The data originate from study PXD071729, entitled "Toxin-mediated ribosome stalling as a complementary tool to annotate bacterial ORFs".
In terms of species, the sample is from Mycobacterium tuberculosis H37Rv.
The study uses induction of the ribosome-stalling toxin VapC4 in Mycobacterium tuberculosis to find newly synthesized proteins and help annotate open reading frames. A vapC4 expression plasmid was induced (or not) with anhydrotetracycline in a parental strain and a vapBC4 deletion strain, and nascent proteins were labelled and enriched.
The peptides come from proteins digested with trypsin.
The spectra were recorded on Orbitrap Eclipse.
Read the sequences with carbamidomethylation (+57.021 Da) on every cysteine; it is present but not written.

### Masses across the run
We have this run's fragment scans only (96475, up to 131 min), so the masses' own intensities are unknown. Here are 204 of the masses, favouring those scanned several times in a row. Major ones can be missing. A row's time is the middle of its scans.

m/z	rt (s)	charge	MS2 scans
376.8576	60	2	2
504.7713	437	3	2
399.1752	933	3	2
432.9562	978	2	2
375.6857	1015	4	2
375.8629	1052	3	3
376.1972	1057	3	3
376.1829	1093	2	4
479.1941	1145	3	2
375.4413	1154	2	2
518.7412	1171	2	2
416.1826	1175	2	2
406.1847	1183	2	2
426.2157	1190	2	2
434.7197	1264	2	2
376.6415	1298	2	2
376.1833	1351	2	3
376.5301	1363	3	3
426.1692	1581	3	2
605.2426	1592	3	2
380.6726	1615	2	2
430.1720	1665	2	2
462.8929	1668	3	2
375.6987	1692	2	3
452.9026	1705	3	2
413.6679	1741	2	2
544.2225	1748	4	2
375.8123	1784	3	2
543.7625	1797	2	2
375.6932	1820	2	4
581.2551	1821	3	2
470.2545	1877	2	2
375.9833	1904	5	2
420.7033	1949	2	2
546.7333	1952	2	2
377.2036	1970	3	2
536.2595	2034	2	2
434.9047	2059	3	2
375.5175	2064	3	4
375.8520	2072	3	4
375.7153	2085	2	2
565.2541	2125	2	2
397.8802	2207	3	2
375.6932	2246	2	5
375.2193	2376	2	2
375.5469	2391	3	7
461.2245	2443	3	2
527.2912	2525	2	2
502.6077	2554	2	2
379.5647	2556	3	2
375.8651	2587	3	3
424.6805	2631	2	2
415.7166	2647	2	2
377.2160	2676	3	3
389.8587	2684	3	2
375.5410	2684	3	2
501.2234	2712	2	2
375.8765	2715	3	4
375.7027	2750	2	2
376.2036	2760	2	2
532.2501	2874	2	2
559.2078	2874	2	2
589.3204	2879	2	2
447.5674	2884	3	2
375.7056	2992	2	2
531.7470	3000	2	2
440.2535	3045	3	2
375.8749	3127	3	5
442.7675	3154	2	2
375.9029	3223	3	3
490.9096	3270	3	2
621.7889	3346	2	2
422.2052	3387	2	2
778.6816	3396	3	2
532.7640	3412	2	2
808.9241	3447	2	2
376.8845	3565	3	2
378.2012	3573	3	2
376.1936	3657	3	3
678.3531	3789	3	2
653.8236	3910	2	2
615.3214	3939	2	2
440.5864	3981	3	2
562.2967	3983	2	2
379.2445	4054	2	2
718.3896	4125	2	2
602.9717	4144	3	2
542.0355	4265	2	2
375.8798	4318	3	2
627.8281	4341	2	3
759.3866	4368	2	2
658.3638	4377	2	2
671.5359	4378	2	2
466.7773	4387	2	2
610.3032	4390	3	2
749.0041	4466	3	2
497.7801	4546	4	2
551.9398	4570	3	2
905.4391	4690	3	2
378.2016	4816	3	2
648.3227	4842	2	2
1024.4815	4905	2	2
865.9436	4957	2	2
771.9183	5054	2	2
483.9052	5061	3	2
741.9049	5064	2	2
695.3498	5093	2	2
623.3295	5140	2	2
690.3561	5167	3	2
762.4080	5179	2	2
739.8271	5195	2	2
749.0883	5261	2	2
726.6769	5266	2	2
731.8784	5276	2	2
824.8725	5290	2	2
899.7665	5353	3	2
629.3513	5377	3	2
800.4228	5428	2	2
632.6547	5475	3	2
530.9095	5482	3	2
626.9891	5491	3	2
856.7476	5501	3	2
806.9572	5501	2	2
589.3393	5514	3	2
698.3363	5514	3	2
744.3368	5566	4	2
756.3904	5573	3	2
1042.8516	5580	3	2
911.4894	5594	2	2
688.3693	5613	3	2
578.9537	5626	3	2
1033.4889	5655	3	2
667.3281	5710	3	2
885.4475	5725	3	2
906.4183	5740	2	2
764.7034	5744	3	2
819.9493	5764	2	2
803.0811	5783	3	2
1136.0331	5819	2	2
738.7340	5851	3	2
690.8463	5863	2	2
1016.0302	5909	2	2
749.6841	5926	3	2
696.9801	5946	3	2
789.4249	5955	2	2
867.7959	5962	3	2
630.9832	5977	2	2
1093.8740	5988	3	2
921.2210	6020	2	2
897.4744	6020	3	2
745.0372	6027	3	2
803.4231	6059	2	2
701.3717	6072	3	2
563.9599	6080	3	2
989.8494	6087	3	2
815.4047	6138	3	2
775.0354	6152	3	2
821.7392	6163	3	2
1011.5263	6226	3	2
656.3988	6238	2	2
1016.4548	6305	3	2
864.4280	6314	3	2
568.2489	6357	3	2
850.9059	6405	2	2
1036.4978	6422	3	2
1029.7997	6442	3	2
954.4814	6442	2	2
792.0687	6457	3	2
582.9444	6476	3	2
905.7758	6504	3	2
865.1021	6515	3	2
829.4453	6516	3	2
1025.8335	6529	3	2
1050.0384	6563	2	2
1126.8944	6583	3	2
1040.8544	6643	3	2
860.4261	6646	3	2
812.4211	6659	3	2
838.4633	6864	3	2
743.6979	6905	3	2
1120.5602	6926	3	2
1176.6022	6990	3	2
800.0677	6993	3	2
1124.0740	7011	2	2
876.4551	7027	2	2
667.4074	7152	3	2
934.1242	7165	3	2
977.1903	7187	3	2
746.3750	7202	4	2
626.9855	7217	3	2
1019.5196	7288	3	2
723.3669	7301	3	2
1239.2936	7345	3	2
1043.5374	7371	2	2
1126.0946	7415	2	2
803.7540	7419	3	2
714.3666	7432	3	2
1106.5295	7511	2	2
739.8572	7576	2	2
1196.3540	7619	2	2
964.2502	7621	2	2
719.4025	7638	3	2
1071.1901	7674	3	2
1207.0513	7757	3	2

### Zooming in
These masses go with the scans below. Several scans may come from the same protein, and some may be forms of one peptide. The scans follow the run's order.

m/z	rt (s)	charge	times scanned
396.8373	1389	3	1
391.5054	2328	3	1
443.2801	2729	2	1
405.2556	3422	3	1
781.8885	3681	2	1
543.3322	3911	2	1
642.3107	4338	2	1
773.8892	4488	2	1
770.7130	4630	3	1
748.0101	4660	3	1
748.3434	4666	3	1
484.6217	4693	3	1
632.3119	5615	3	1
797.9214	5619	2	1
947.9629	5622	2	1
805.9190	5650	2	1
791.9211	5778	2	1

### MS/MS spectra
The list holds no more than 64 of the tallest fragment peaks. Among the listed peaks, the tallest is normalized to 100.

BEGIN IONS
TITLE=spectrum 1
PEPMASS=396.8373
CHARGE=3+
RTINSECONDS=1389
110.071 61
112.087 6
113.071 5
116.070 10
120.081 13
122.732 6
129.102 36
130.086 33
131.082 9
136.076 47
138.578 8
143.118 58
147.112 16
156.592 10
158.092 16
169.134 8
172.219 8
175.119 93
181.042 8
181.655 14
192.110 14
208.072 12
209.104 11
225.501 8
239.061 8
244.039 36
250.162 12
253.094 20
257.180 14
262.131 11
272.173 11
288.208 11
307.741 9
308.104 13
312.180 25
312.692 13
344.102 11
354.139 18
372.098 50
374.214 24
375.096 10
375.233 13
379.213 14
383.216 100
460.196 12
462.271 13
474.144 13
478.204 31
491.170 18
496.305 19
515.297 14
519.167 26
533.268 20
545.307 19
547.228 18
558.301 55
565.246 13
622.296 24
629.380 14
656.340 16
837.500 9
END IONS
Leading candidate: DPDHDM(+15.99)SSLR (probable, 90%)
Protein: Long-chain-fatty-acid--CoA ligase FadD13 (fadD14, O53406)
Marked peaks: imm H = 110.071, imm R-17 = 112.087, y1-17 = 158.092, y1 = 175.119, y2 = 288.208, y3 = 375.233, y4 = 462.271, y5-64 = 545.307

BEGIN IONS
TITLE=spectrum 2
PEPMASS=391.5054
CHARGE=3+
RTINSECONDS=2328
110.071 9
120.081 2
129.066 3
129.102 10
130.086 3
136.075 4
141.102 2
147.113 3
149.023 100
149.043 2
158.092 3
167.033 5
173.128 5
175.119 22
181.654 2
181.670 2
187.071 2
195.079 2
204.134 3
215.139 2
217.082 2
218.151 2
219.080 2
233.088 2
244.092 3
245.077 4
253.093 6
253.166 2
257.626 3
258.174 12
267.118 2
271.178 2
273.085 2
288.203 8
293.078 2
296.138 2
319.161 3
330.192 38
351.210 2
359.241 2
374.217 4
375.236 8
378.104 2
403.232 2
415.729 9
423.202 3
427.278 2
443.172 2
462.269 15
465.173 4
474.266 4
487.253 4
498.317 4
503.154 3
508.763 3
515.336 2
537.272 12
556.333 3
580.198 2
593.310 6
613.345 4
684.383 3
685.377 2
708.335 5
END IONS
Compared with scan 1, the neutral mass is about 16.00 Da lighter. The peaks in common include scan 1's y1, y2, y3 and y4.
Leading candidate: DPDHDMSSLR (confident, 99%)
Protein: Long-chain-fatty-acid--CoA ligase FadD13 (fadD14, O53406)
Marked peaks: imm H = 110.071, y1-17 = 158.092, y1 = 175.119, b2-18 = 195.079, b4^2 = 233.088, y2-17 = 271.178, y2 = 288.203, y3 = 375.236, y7^2 = 423.202, y4 = 462.269, b4 = 465.173, b5 = 580.198, y5 = 593.310, y6 = 708.335

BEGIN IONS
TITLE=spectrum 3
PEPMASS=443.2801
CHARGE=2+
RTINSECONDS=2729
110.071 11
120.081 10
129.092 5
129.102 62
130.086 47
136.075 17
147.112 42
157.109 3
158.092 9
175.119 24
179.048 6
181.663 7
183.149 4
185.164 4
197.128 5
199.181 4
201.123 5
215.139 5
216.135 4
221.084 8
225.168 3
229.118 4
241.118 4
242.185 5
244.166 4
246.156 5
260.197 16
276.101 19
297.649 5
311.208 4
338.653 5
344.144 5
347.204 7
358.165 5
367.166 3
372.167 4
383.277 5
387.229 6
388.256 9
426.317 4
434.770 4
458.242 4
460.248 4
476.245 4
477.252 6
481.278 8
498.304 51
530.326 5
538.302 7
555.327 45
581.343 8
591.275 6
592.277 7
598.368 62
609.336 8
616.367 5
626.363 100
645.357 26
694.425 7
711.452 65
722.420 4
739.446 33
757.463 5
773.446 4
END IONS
Leading candidate: RLIDGALK (confident, 99%)
Protein: Conserved protein TB16.3 (TB16.3, O53519)
Marked peaks: y1-18 = 129.102, y1-17 = 130.086, y1 = 147.112, int. ID-28 = 201.123, int. ID = 229.118, y2-18 = 242.185, y2 = 260.197, b3 = 383.277, y4 = 388.256, p-17^2 = 434.770, b4-17 = 481.278, b4 = 498.304, b5-17 = 538.302, b5 = 555.327, a6 = 598.368, b6-17 = 609.336, y6 = 616.367, b6 = 626.363, a7 = 711.452, b7-17 = 722.420, b7 = 739.446

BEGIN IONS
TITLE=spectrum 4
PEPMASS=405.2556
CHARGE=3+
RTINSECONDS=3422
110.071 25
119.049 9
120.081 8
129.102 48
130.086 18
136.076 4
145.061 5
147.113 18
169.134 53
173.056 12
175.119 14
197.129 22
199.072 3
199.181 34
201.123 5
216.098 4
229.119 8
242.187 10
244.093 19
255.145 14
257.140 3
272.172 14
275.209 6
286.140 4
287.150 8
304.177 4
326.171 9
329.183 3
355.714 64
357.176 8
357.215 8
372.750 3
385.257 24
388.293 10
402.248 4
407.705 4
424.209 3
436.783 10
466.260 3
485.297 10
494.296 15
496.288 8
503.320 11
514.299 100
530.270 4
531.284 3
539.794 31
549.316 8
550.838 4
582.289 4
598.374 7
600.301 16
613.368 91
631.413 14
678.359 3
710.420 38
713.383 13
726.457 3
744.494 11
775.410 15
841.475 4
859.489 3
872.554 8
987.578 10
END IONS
Leading candidate: LIDGALKDLKK (confident, 99%)
Protein: Conserved protein TB16.3 (TB16.3, O53519)
Marked peaks: y1-18 = 129.102, y1-17 = 130.086, y1 = 147.113, a2 = 199.181, y2 = 275.209, y6^2 = 372.750, y3 = 388.293, y8^2 = 436.783, y9^2 = 494.296, y4 = 503.320, y10^2 = 550.838, y5 = 631.413, y6 = 744.494, y8 = 872.554, y9 = 987.578
Likely co-fragmented peptide: VPVEIPR, charge 2, m/z 405.25; its peaks: y1 = 175.119, b2 = 197.129, y2 = 272.172, y3 = 385.257, y4 = 514.299, y5 = 613.368, y6 = 710.420

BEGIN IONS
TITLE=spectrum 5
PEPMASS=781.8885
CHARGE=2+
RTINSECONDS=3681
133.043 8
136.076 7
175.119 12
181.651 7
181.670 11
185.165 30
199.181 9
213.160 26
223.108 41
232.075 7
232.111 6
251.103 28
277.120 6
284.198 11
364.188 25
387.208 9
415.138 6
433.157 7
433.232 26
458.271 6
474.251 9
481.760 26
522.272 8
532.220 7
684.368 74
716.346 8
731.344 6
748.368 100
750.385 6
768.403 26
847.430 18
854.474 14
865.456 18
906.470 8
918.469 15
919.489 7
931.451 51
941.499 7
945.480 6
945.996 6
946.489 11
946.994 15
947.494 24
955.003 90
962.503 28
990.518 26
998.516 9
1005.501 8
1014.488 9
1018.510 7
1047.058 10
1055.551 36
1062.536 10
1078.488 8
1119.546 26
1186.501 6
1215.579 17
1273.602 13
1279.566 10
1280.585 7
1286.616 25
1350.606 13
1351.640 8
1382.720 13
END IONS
Leading candidate: LVACGGSAVPESLM(+15.99)R (confident, 99%)
Protein: Long-chain-fatty-acid--CoA ligase FadD13 (fadD14, O53406)
Marked peaks: imm C(cam) = 133.043, y1 = 175.119, a2 = 185.165, b2 = 213.160, b3 = 284.198, y4-64 = 458.271, y4 = 522.272, y6-64 = 684.368, b8 = 716.346, y6-17 = 731.344, y6 = 748.368, y7 = 847.430, y8-64 = 854.474, y8 = 918.469, y9-64 = 941.499, y9 = 1005.501, y11-64 = 1055.551, y10 = 1062.536, y11 = 1119.546, y12-64 = 1215.579, y12 = 1279.566, y13-64 = 1286.616, y13 = 1350.606
Likely co-fragmented peptide: SYLAPPTRPAPTEPPPSPSPQR, charge 3, m/z 781.74; its peaks: b2 = 251.103, b3 = 364.188, y7 = 768.403, y8 = 865.456, y9 = 962.503

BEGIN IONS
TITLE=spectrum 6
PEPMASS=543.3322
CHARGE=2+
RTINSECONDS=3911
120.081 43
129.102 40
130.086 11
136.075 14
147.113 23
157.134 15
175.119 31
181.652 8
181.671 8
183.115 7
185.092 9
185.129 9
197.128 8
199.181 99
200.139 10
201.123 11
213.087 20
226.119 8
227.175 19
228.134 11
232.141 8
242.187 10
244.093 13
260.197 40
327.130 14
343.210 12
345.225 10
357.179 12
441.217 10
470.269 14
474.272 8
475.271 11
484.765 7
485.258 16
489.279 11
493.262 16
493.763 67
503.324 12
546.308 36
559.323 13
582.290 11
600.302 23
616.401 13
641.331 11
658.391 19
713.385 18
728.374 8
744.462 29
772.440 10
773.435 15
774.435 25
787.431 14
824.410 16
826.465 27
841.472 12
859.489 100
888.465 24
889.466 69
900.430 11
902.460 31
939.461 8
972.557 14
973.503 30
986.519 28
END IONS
Compared with scan 4, the neutral mass is about 128.10 Da lighter. Shared peaks include scan 4's y1. Shifted by that mass: that scan's y3 to 260.197 (y2 here), y5 to 503.324 (y4 here), y6 to 616.401 (y5 here), y8 to 744.462 (y7 here), y9 to 859.489 (y8 here).
Leading candidate: LIDGALKDLK (confident, 99%)
Protein: Conserved protein TB16.3 (TB16.3, O53519)
Marked peaks: y1-18 = 129.102, y1-17 = 130.086, y1 = 147.113, a2 = 199.181, b2 = 227.175, y2-18 = 242.187, int. DGA = 244.093, y2 = 260.197, int. IDGA = 357.179, y4 = 503.324, y5 = 616.401, y7 = 744.462, b8 = 826.465, y8-18 = 841.472, y8 = 859.489
Likely co-fragmented peptide: IADEVEAALR, charge 2, m/z 543.79; its peaks: y1 = 175.119, b2 = 185.129, y5 = 559.323, y6 = 658.391, y7 = 787.431, y8 = 902.460

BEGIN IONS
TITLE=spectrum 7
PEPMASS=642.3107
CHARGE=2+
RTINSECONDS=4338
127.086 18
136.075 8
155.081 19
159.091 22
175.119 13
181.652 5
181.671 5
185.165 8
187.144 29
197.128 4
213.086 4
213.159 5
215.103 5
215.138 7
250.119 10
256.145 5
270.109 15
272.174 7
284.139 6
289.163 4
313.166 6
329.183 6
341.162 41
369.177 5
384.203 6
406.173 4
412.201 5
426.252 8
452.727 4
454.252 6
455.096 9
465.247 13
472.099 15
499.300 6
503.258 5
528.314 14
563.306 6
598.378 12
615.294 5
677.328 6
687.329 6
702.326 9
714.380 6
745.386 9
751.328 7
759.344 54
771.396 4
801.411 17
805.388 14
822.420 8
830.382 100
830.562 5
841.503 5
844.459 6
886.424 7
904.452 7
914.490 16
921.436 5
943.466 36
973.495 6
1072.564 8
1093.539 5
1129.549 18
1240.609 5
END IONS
Leading candidate: GPWIAGSYYGGR (confident, 99%)
Protein: Long-chain-fatty-acid--CoA ligase FadD13 (fadD14, O53406)
Marked peaks: a2 = 127.086, imm Y = 136.075, b2 = 155.081, imm W = 159.091, y1 = 175.119, int. PW-28 = 256.145, int. PW = 284.139, y3 = 289.163, a3 = 313.166, int. IAGS = 329.183, b3 = 341.162, a4 = 426.252, b4 = 454.252, y5 = 615.294, y6 = 702.326, y7 = 759.344, y8 = 830.382, y9 = 943.466, y10 = 1129.549
Likely co-fragmented peptide: HVEVPDQVVAVGDDAM(+15.99)VK, charge 3, m/z 641.99; its peaks: b4 = 465.247, b6 = 677.328, y7 = 751.328, b7 = 805.388, b8 = 904.452, y9 = 921.436

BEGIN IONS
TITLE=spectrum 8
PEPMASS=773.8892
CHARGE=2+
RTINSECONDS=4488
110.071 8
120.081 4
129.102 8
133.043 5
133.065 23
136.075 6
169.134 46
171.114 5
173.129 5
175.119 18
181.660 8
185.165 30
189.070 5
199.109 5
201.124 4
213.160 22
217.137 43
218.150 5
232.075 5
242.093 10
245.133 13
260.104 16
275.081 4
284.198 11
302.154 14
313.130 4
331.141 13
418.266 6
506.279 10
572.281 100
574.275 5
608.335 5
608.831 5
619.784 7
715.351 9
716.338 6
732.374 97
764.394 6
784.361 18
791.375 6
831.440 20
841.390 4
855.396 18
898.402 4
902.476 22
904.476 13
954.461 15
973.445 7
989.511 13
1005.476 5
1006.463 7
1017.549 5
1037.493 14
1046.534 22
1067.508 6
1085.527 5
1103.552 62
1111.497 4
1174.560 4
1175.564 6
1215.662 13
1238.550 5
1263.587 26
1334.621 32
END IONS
Compared with scan 5, the neutral mass is about 16.00 Da lighter. Recurring here: that scan's b2, b3, b8 and y1. Moved by the same mass: that scan's y4 to 506.279, y6 to 732.374, y7 to 831.440, y8 to 902.476, y9 to 989.511.
Leading candidate: LVACGGSAVPESLMR (confident, 99%)
Protein: Long-chain-fatty-acid--CoA ligase FadD13 (fadD14, O53406)
Marked peaks: imm C(cam) = 133.043, int. VA = 171.114, int. SL-28 = 173.129, y1 = 175.119, a2 = 185.165, int. SL = 201.124, b2 = 213.160, int. AC = 232.075, int. CGG = 275.081, b3 = 284.198, int. VAC = 331.141, y4 = 506.279, y6-17 = 715.351, b8 = 716.338, y6 = 732.374, y7 = 831.440, y8 = 902.476, y9 = 989.511, y10 = 1046.534, y11 = 1103.552, y12 = 1263.587, y13 = 1334.621
Likely co-fragmented peptide: IMGASITSDGFHM(+15.99)VAPDPNGER, charge 3, m/z 773.36; its peaks: b2 = 245.133, b3 = 302.154, y5 = 572.281, y7 = 784.361, y8 = 855.396, y9 = 954.461

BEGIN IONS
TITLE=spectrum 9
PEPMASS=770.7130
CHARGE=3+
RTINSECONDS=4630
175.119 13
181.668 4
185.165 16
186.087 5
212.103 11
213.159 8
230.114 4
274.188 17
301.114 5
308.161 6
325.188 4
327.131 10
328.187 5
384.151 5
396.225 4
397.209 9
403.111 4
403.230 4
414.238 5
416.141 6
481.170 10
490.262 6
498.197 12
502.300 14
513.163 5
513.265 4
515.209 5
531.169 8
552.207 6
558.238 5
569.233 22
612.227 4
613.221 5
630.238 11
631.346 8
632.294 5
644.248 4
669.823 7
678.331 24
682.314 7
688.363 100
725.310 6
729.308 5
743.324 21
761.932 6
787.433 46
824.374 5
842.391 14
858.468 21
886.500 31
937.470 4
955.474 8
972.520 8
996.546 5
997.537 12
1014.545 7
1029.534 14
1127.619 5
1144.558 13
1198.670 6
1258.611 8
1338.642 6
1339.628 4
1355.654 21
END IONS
Leading candidate: IVDDDGQVLPNDGNAVGEVEVR (confident, 99%)
Protein: Long-chain-fatty-acid--CoA ligase FadD13 (fadD14, O53406)
Marked peaks: y1 = 175.119, a2 = 185.165, int. GQ = 186.087, int. PN = 212.103, b2 = 213.159, y2 = 274.188, int. DGQ = 301.114, int. LPN = 325.188, int. PND = 327.131, b3 = 328.187, int. PNDG = 384.151, int. DDDG = 403.111, y3 = 403.230, int. DDGQ = 416.141, int. PNDGN = 498.197, y4 = 502.300, b5 = 558.238, int. PNDGNA = 569.233, y5 = 631.346, y13-17^2 = 669.823, y13^2 = 678.331, y6 = 688.363, b7-18 = 725.310, b7 = 743.324, y7 = 787.433, b8-18 = 824.374, b8 = 842.391, y8 = 858.468, b9-18 = 937.470, b9 = 955.474, y9 = 972.520, y10 = 1029.534, y11 = 1144.558, y12 = 1258.611, y13 = 1355.654

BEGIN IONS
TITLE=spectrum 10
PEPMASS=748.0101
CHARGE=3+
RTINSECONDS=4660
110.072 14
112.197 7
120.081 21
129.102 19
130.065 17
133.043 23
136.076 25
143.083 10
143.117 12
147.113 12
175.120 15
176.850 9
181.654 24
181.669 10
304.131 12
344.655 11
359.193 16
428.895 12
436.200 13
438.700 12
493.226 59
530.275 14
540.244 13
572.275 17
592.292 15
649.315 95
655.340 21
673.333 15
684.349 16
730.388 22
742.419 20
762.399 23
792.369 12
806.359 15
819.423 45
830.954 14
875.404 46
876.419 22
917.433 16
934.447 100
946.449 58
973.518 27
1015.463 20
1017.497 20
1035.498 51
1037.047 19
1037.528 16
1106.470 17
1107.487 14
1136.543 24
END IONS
Leading candidate: SSFLHTMAACTTN(+0.98)GIGVGSSDK (confident, 99%)
Protein: Long-chain-fatty-acid--CoA ligase FadD13 (fadD14, O53406)
Marked peaks: imm H = 110.072, imm F = 120.081, y1-18 = 129.102, imm C(cam) = 133.043, y1 = 147.113, b3-18 = 304.131, y4 = 436.200, y5 = 493.226, b5 = 572.275, y6 = 592.292, y7 = 649.315, b6 = 673.333, y8 = 762.399, y9 = 819.423, b8 = 875.404, y10-17 = 917.433, y10 = 934.447, b9 = 946.449, y11-18 = 1017.497, y11 = 1035.498, b10 = 1106.470, y12 = 1136.543

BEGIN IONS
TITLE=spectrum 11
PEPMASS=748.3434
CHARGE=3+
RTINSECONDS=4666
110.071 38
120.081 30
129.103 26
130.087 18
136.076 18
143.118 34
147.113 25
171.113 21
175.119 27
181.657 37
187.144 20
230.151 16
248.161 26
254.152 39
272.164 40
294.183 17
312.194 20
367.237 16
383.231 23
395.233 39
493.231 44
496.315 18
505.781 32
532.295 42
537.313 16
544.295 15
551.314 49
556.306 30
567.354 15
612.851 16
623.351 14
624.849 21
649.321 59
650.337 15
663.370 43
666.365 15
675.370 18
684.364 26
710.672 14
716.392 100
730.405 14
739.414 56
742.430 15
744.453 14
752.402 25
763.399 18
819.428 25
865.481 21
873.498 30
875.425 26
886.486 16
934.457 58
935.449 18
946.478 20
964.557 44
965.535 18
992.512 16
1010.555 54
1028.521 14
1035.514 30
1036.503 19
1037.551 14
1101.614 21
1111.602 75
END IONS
Leading candidate: SSFLHTMAACTTN(+0.98)GIGVGSSDK as its M+1 isotope (likely, 75%)
Protein: Long-chain-fatty-acid--CoA ligase FadD13 (fadD14, O53406), if the peptide is right
Marked peaks: imm H = 110.071, imm F = 120.081, y1-18 = 129.103, y1-17 = 130.087, y1 = 147.113, y5 = 493.231, y7 = 649.321, y9 = 819.428, b8 = 875.425, y10 = 934.457, y11 = 1035.514

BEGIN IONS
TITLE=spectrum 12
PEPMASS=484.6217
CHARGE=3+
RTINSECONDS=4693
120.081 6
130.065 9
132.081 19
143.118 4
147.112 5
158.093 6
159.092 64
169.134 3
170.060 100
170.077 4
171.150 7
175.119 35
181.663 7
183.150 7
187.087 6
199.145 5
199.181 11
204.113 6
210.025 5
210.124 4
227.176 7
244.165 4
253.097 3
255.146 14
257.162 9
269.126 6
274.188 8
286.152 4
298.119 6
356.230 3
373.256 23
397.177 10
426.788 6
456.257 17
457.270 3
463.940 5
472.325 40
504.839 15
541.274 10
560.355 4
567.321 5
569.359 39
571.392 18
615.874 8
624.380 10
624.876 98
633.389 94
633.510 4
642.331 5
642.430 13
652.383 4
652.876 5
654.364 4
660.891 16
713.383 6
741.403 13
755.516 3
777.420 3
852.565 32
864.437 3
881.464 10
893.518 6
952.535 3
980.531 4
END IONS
Leading candidate: WQERPLAVVVVR (confident, 99%)
Protein: Long-chain-fatty-acid--CoA ligase FadD13 (fadD14, O53406)
Marked peaks: y1-17 = 158.093, imm W = 159.092, int. VV-28 = 171.150, y1 = 175.119, int. VV = 199.145, y2-17 = 257.162, y2 = 274.188, int. ER = 286.152, b2-17 = 298.119, y3-17 = 356.230, y3 = 373.256, y8^2 = 426.788, y4 = 472.325, y9^2 = 504.839, y10-18^2 = 560.355, y10^2 = 569.359, y5 = 571.392, y11-18^2 = 624.380, y11-17^2 = 624.876, y11^2 = 633.389, y6 = 642.430, y7 = 755.516, y8 = 852.565, b7-17 = 864.437, b7 = 881.464, a8 = 952.535, b8 = 980.531

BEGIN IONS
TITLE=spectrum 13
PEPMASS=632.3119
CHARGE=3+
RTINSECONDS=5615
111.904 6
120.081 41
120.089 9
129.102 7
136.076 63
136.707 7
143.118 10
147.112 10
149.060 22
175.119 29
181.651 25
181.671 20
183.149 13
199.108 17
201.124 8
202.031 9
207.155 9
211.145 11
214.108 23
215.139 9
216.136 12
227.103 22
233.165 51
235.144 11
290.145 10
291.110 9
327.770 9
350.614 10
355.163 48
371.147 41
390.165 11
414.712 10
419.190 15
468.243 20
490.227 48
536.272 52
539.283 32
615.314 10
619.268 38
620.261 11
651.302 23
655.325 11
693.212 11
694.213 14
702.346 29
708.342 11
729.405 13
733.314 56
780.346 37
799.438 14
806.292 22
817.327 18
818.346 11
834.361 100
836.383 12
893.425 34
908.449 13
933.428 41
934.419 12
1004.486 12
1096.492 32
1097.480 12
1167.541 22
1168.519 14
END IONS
Leading candidate: LFPEQIAYVTNEAEDR (confident, 99%)
Protein: Long-chain-fatty-acid--CoA ligase FadD13 (fadD14, O53406)
Marked peaks: imm F = 120.081, imm Y = 136.076, y1 = 175.119, int. PE-28 = 199.108, int. VT = 201.124, int. PE = 227.103, a2 = 233.165, y2 = 290.145, int. PEQ = 355.163, y3 = 419.190, int. PEQI = 468.243, y4 = 490.227, int. PEQIA = 539.283, b5 = 615.314, y5 = 619.268, int. PEQIAY = 702.346, y6 = 733.314, b7 = 799.438, y7-17 = 817.327, y7 = 834.361, y8 = 933.428, y9 = 1096.492, y10 = 1167.541

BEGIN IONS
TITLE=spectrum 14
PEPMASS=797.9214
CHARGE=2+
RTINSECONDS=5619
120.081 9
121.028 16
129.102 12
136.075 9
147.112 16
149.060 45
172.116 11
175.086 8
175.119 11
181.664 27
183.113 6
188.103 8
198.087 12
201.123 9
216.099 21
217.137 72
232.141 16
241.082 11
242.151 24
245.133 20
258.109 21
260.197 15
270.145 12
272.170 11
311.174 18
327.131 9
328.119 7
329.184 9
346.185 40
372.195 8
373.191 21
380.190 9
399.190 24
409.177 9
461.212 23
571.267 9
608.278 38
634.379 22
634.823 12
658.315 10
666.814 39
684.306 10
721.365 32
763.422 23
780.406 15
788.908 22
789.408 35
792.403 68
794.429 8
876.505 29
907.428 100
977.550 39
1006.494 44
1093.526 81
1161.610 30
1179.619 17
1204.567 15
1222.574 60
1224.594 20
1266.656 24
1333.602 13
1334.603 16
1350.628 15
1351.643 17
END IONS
Leading candidate: QSLSW(+15.99)TLESSSLLK (probable, 90%)
Protein: Conserved protein TB16.3 (TB16.3, O53519)
Marked peaks: y1-18 = 129.102, y1 = 147.112, a2 = 188.103, b2-18 = 198.087, b2 = 216.099, y2 = 260.197, b3-18 = 311.174, b3 = 329.184, b4-17 = 399.190, y6 = 634.379, y7 = 763.422, p-18^2 = 788.908, p-17^2 = 789.408, y8 = 876.505, y9 = 977.550, y10-18 = 1161.610, y10 = 1179.619, b11-18 = 1204.567, b11 = 1222.574, y11 = 1266.656

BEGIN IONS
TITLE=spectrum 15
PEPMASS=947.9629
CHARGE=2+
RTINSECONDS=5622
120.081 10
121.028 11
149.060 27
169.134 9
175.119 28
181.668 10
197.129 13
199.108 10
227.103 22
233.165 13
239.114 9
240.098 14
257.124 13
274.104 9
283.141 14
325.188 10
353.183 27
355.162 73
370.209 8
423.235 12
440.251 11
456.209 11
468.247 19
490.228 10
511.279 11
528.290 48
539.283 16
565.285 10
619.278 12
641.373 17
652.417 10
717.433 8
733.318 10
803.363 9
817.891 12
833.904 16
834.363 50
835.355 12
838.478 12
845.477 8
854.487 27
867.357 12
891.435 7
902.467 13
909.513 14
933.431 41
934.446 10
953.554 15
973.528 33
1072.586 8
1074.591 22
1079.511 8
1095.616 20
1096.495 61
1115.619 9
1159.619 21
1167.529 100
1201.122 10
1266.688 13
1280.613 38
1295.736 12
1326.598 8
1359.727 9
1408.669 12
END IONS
Same neutral mass as scan 13, in a different charge state and at about the same time. Recurring here: that scan's y1, y4, y5, y6, y7, y8, y9 and y10.
Leading candidate: LFPEQIAYVTNEAEDR (confident, 99%)
Protein: Long-chain-fatty-acid--CoA ligase FadD13 (fadD14, O53406)
Marked peaks: imm F = 120.081, y1 = 175.119, a2 = 233.165, int. PEQ = 355.162, int. PEQI = 468.247, y4 = 490.228, int. PEQIA = 539.283, y5 = 619.278, y6 = 733.318, y14^2 = 817.891, y7 = 834.363, y15^2 = 891.435, y8 = 933.431, y9 = 1096.495, y10 = 1167.529, y11 = 1280.613, y12 = 1408.669
Likely co-fragmented peptide: QQLAPGQMVHGIVTDGGQAVNVIPGQAR, charge 3, m/z 947.83; its peaks: b2 = 257.124, b3 = 370.209, y5 = 528.290, y6 = 641.373, y8 = 854.487, y9 = 953.554, b13 = 1359.727

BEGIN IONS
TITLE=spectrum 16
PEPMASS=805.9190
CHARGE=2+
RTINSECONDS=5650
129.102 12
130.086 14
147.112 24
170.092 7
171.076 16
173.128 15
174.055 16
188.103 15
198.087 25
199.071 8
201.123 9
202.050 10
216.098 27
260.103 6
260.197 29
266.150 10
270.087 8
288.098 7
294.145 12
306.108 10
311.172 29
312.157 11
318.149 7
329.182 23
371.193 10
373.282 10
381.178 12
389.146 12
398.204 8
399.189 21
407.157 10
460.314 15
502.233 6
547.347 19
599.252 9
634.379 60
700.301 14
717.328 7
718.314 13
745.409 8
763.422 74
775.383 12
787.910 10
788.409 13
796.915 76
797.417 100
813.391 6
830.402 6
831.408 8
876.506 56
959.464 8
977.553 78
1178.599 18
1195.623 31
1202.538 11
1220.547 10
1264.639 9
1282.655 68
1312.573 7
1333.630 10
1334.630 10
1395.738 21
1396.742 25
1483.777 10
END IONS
Relative to scan 14, this peptide measures about 16.00 Da heavier. Recurring here: that scan's b2, b3, y1, y2, y6, y7, y8 and y9. Moved by the same mass: that scan's y10 to 1195.623, y11 to 1282.655.
Leading candidate: QSLSW(+31.99)TLESSSLLK (probable, 90%)
Protein: Conserved protein TB16.3 (TB16.3, O53519)
Marked peaks: y1-18 = 129.102, y1-17 = 130.086, y1 = 147.112, int. SL-28 = 173.128, a2 = 188.103, b2-18 = 198.087, b2-17 = 199.071, int. SL = 201.123, b2 = 216.098, y2 = 260.197, int. SW(+31.99)-18 = 288.098, int. SW(+31.99) = 306.108, b3-18 = 311.172, b3-17 = 312.157, b3 = 329.182, y3 = 373.282, int. SW(+31.99)T-18 = 389.146, b4-18 = 398.204, b4-17 = 399.189, int. SW(+31.99)T = 407.157, y4 = 460.314, y5 = 547.347, y6 = 634.379, b6-18 = 717.328, y7-18 = 745.409, y7 = 763.422, p-18^2 = 796.915, p-18^2 isotope = 797.417, b7-18 = 830.402, y8 = 876.506, y9 = 977.553, y10-17 = 1178.599, y10 = 1195.623, b11-18 = 1220.547, y11-18 = 1264.639, y11 = 1282.655, b12-18 = 1333.630, b12-18 isotope = 1334.630, y12 = 1395.738, y12 isotope = 1396.742

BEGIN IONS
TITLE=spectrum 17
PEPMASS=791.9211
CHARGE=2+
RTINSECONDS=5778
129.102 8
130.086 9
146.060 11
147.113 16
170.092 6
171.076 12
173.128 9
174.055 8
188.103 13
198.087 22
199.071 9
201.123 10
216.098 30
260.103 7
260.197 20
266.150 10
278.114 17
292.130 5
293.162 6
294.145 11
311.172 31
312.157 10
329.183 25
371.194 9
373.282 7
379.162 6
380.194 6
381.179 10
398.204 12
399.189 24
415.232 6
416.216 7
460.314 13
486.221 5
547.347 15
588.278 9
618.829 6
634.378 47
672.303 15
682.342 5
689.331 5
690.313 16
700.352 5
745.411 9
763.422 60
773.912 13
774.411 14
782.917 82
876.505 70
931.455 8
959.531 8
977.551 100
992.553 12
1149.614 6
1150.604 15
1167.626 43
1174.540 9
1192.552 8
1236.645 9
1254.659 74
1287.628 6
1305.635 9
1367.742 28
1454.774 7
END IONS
Relative to scan 14, this peptide measures about 12.00 Da lighter. The peaks in common include scan 14's b2, b3, y1, y2, y6, y7, y8 and y9. Shifted by that mass: that scan's y10 to 1167.626, y11 to 1254.659.
Leading candidate: QSLSW(+3.99)TLESSSLLK (probable, 90%)
Protein: Conserved protein TB16.3 (TB16.3, O53519)
Marked peaks: y1-18 = 129.102, y1-17 = 130.086, y1 = 147.113, int. SL-28 = 173.128, a2 = 188.103, b2-18 = 198.087, b2-17 = 199.071, int. SL = 201.123, b2 = 216.098, int. SW(+3.99)-18 = 260.103, y2 = 260.197, int. SW(+3.99) = 278.114, int. W(+3.99)T = 292.130, b3-18 = 311.172, b3-17 = 312.157, b3 = 329.183, y3 = 373.282, int. SW(+3.99)T = 379.162, b4-18 = 398.204, b4-17 = 399.189, b4 = 416.216, y4 = 460.314, y5 = 547.347, b5-18 = 588.278, y11-18^2 = 618.829, y6 = 634.378, b6-18 = 689.331, b6-17 = 690.313, y7-18 = 745.411, y7 = 763.422, p-18^2 = 782.917, y8 = 876.505, b8-18 = 931.455, y9 = 977.551, y10-18 = 1149.614, y10-17 = 1150.604, y10 = 1167.626, b11-18 = 1192.552, y11-18 = 1236.645, y11 = 1254.659, b12-18 = 1305.635, y12 = 1367.742, y13 = 1454.774

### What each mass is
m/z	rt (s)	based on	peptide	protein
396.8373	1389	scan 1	DPDHDM(+15.99)SSLR	fadD14
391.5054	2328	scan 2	DPDHDMSSLR	fadD14
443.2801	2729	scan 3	RLIDGALK	TB16.3
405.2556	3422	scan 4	LIDGALKDLKK	TB16.3
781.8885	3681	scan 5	LVACGGSAVPESLM(+15.99)R	fadD14
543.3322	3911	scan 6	LIDGALKDLK	TB16.3
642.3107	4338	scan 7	GPWIAGSYYGGR	fadD14
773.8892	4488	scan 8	LVACGGSAVPESLMR	fadD14
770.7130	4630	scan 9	IVDDDGQVLPNDGNAVGEVEVR	fadD14
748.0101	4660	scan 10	SSFLHTMAACTTN(+0.98)GIGVGSSDK	fadD14
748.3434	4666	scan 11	SSFLHTMAACTTN(+0.98)GIGVGSSDK as its M+1 isotope (uncertain)	fadD14, if the peptide is right
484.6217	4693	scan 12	WQERPLAVVVVR	fadD14
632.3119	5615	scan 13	LFPEQIAYVTNEAEDR	fadD14
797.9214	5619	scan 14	QSLSW(+15.99)TLESSSLLK	TB16.3
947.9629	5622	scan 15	LFPEQIAYVTNEAEDR	fadD14
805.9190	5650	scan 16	QSLSW(+31.99)TLESSSLLK	TB16.3
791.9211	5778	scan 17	QSLSW(+3.99)TLESSSLLK	TB16.3

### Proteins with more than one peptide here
- Scans 1, 2, 5, 7, 8, 9, 10, 12, 13 and 15: 7 peptides of Long-chain-fatty-acid--CoA ligase FadD13 (fadD14, O53406). These scans cover residues 97-112, 201-222, 289-313, 368-401 and 470-481 of its 543 residues. Scan 11 may belong here too.
- Scans 3, 4, 6, 14, 16 and 17: 4 peptides of Conserved protein TB16.3 (TB16.3, O53519). These scans cover residues 76-89 and 129-140 of its 144 residues.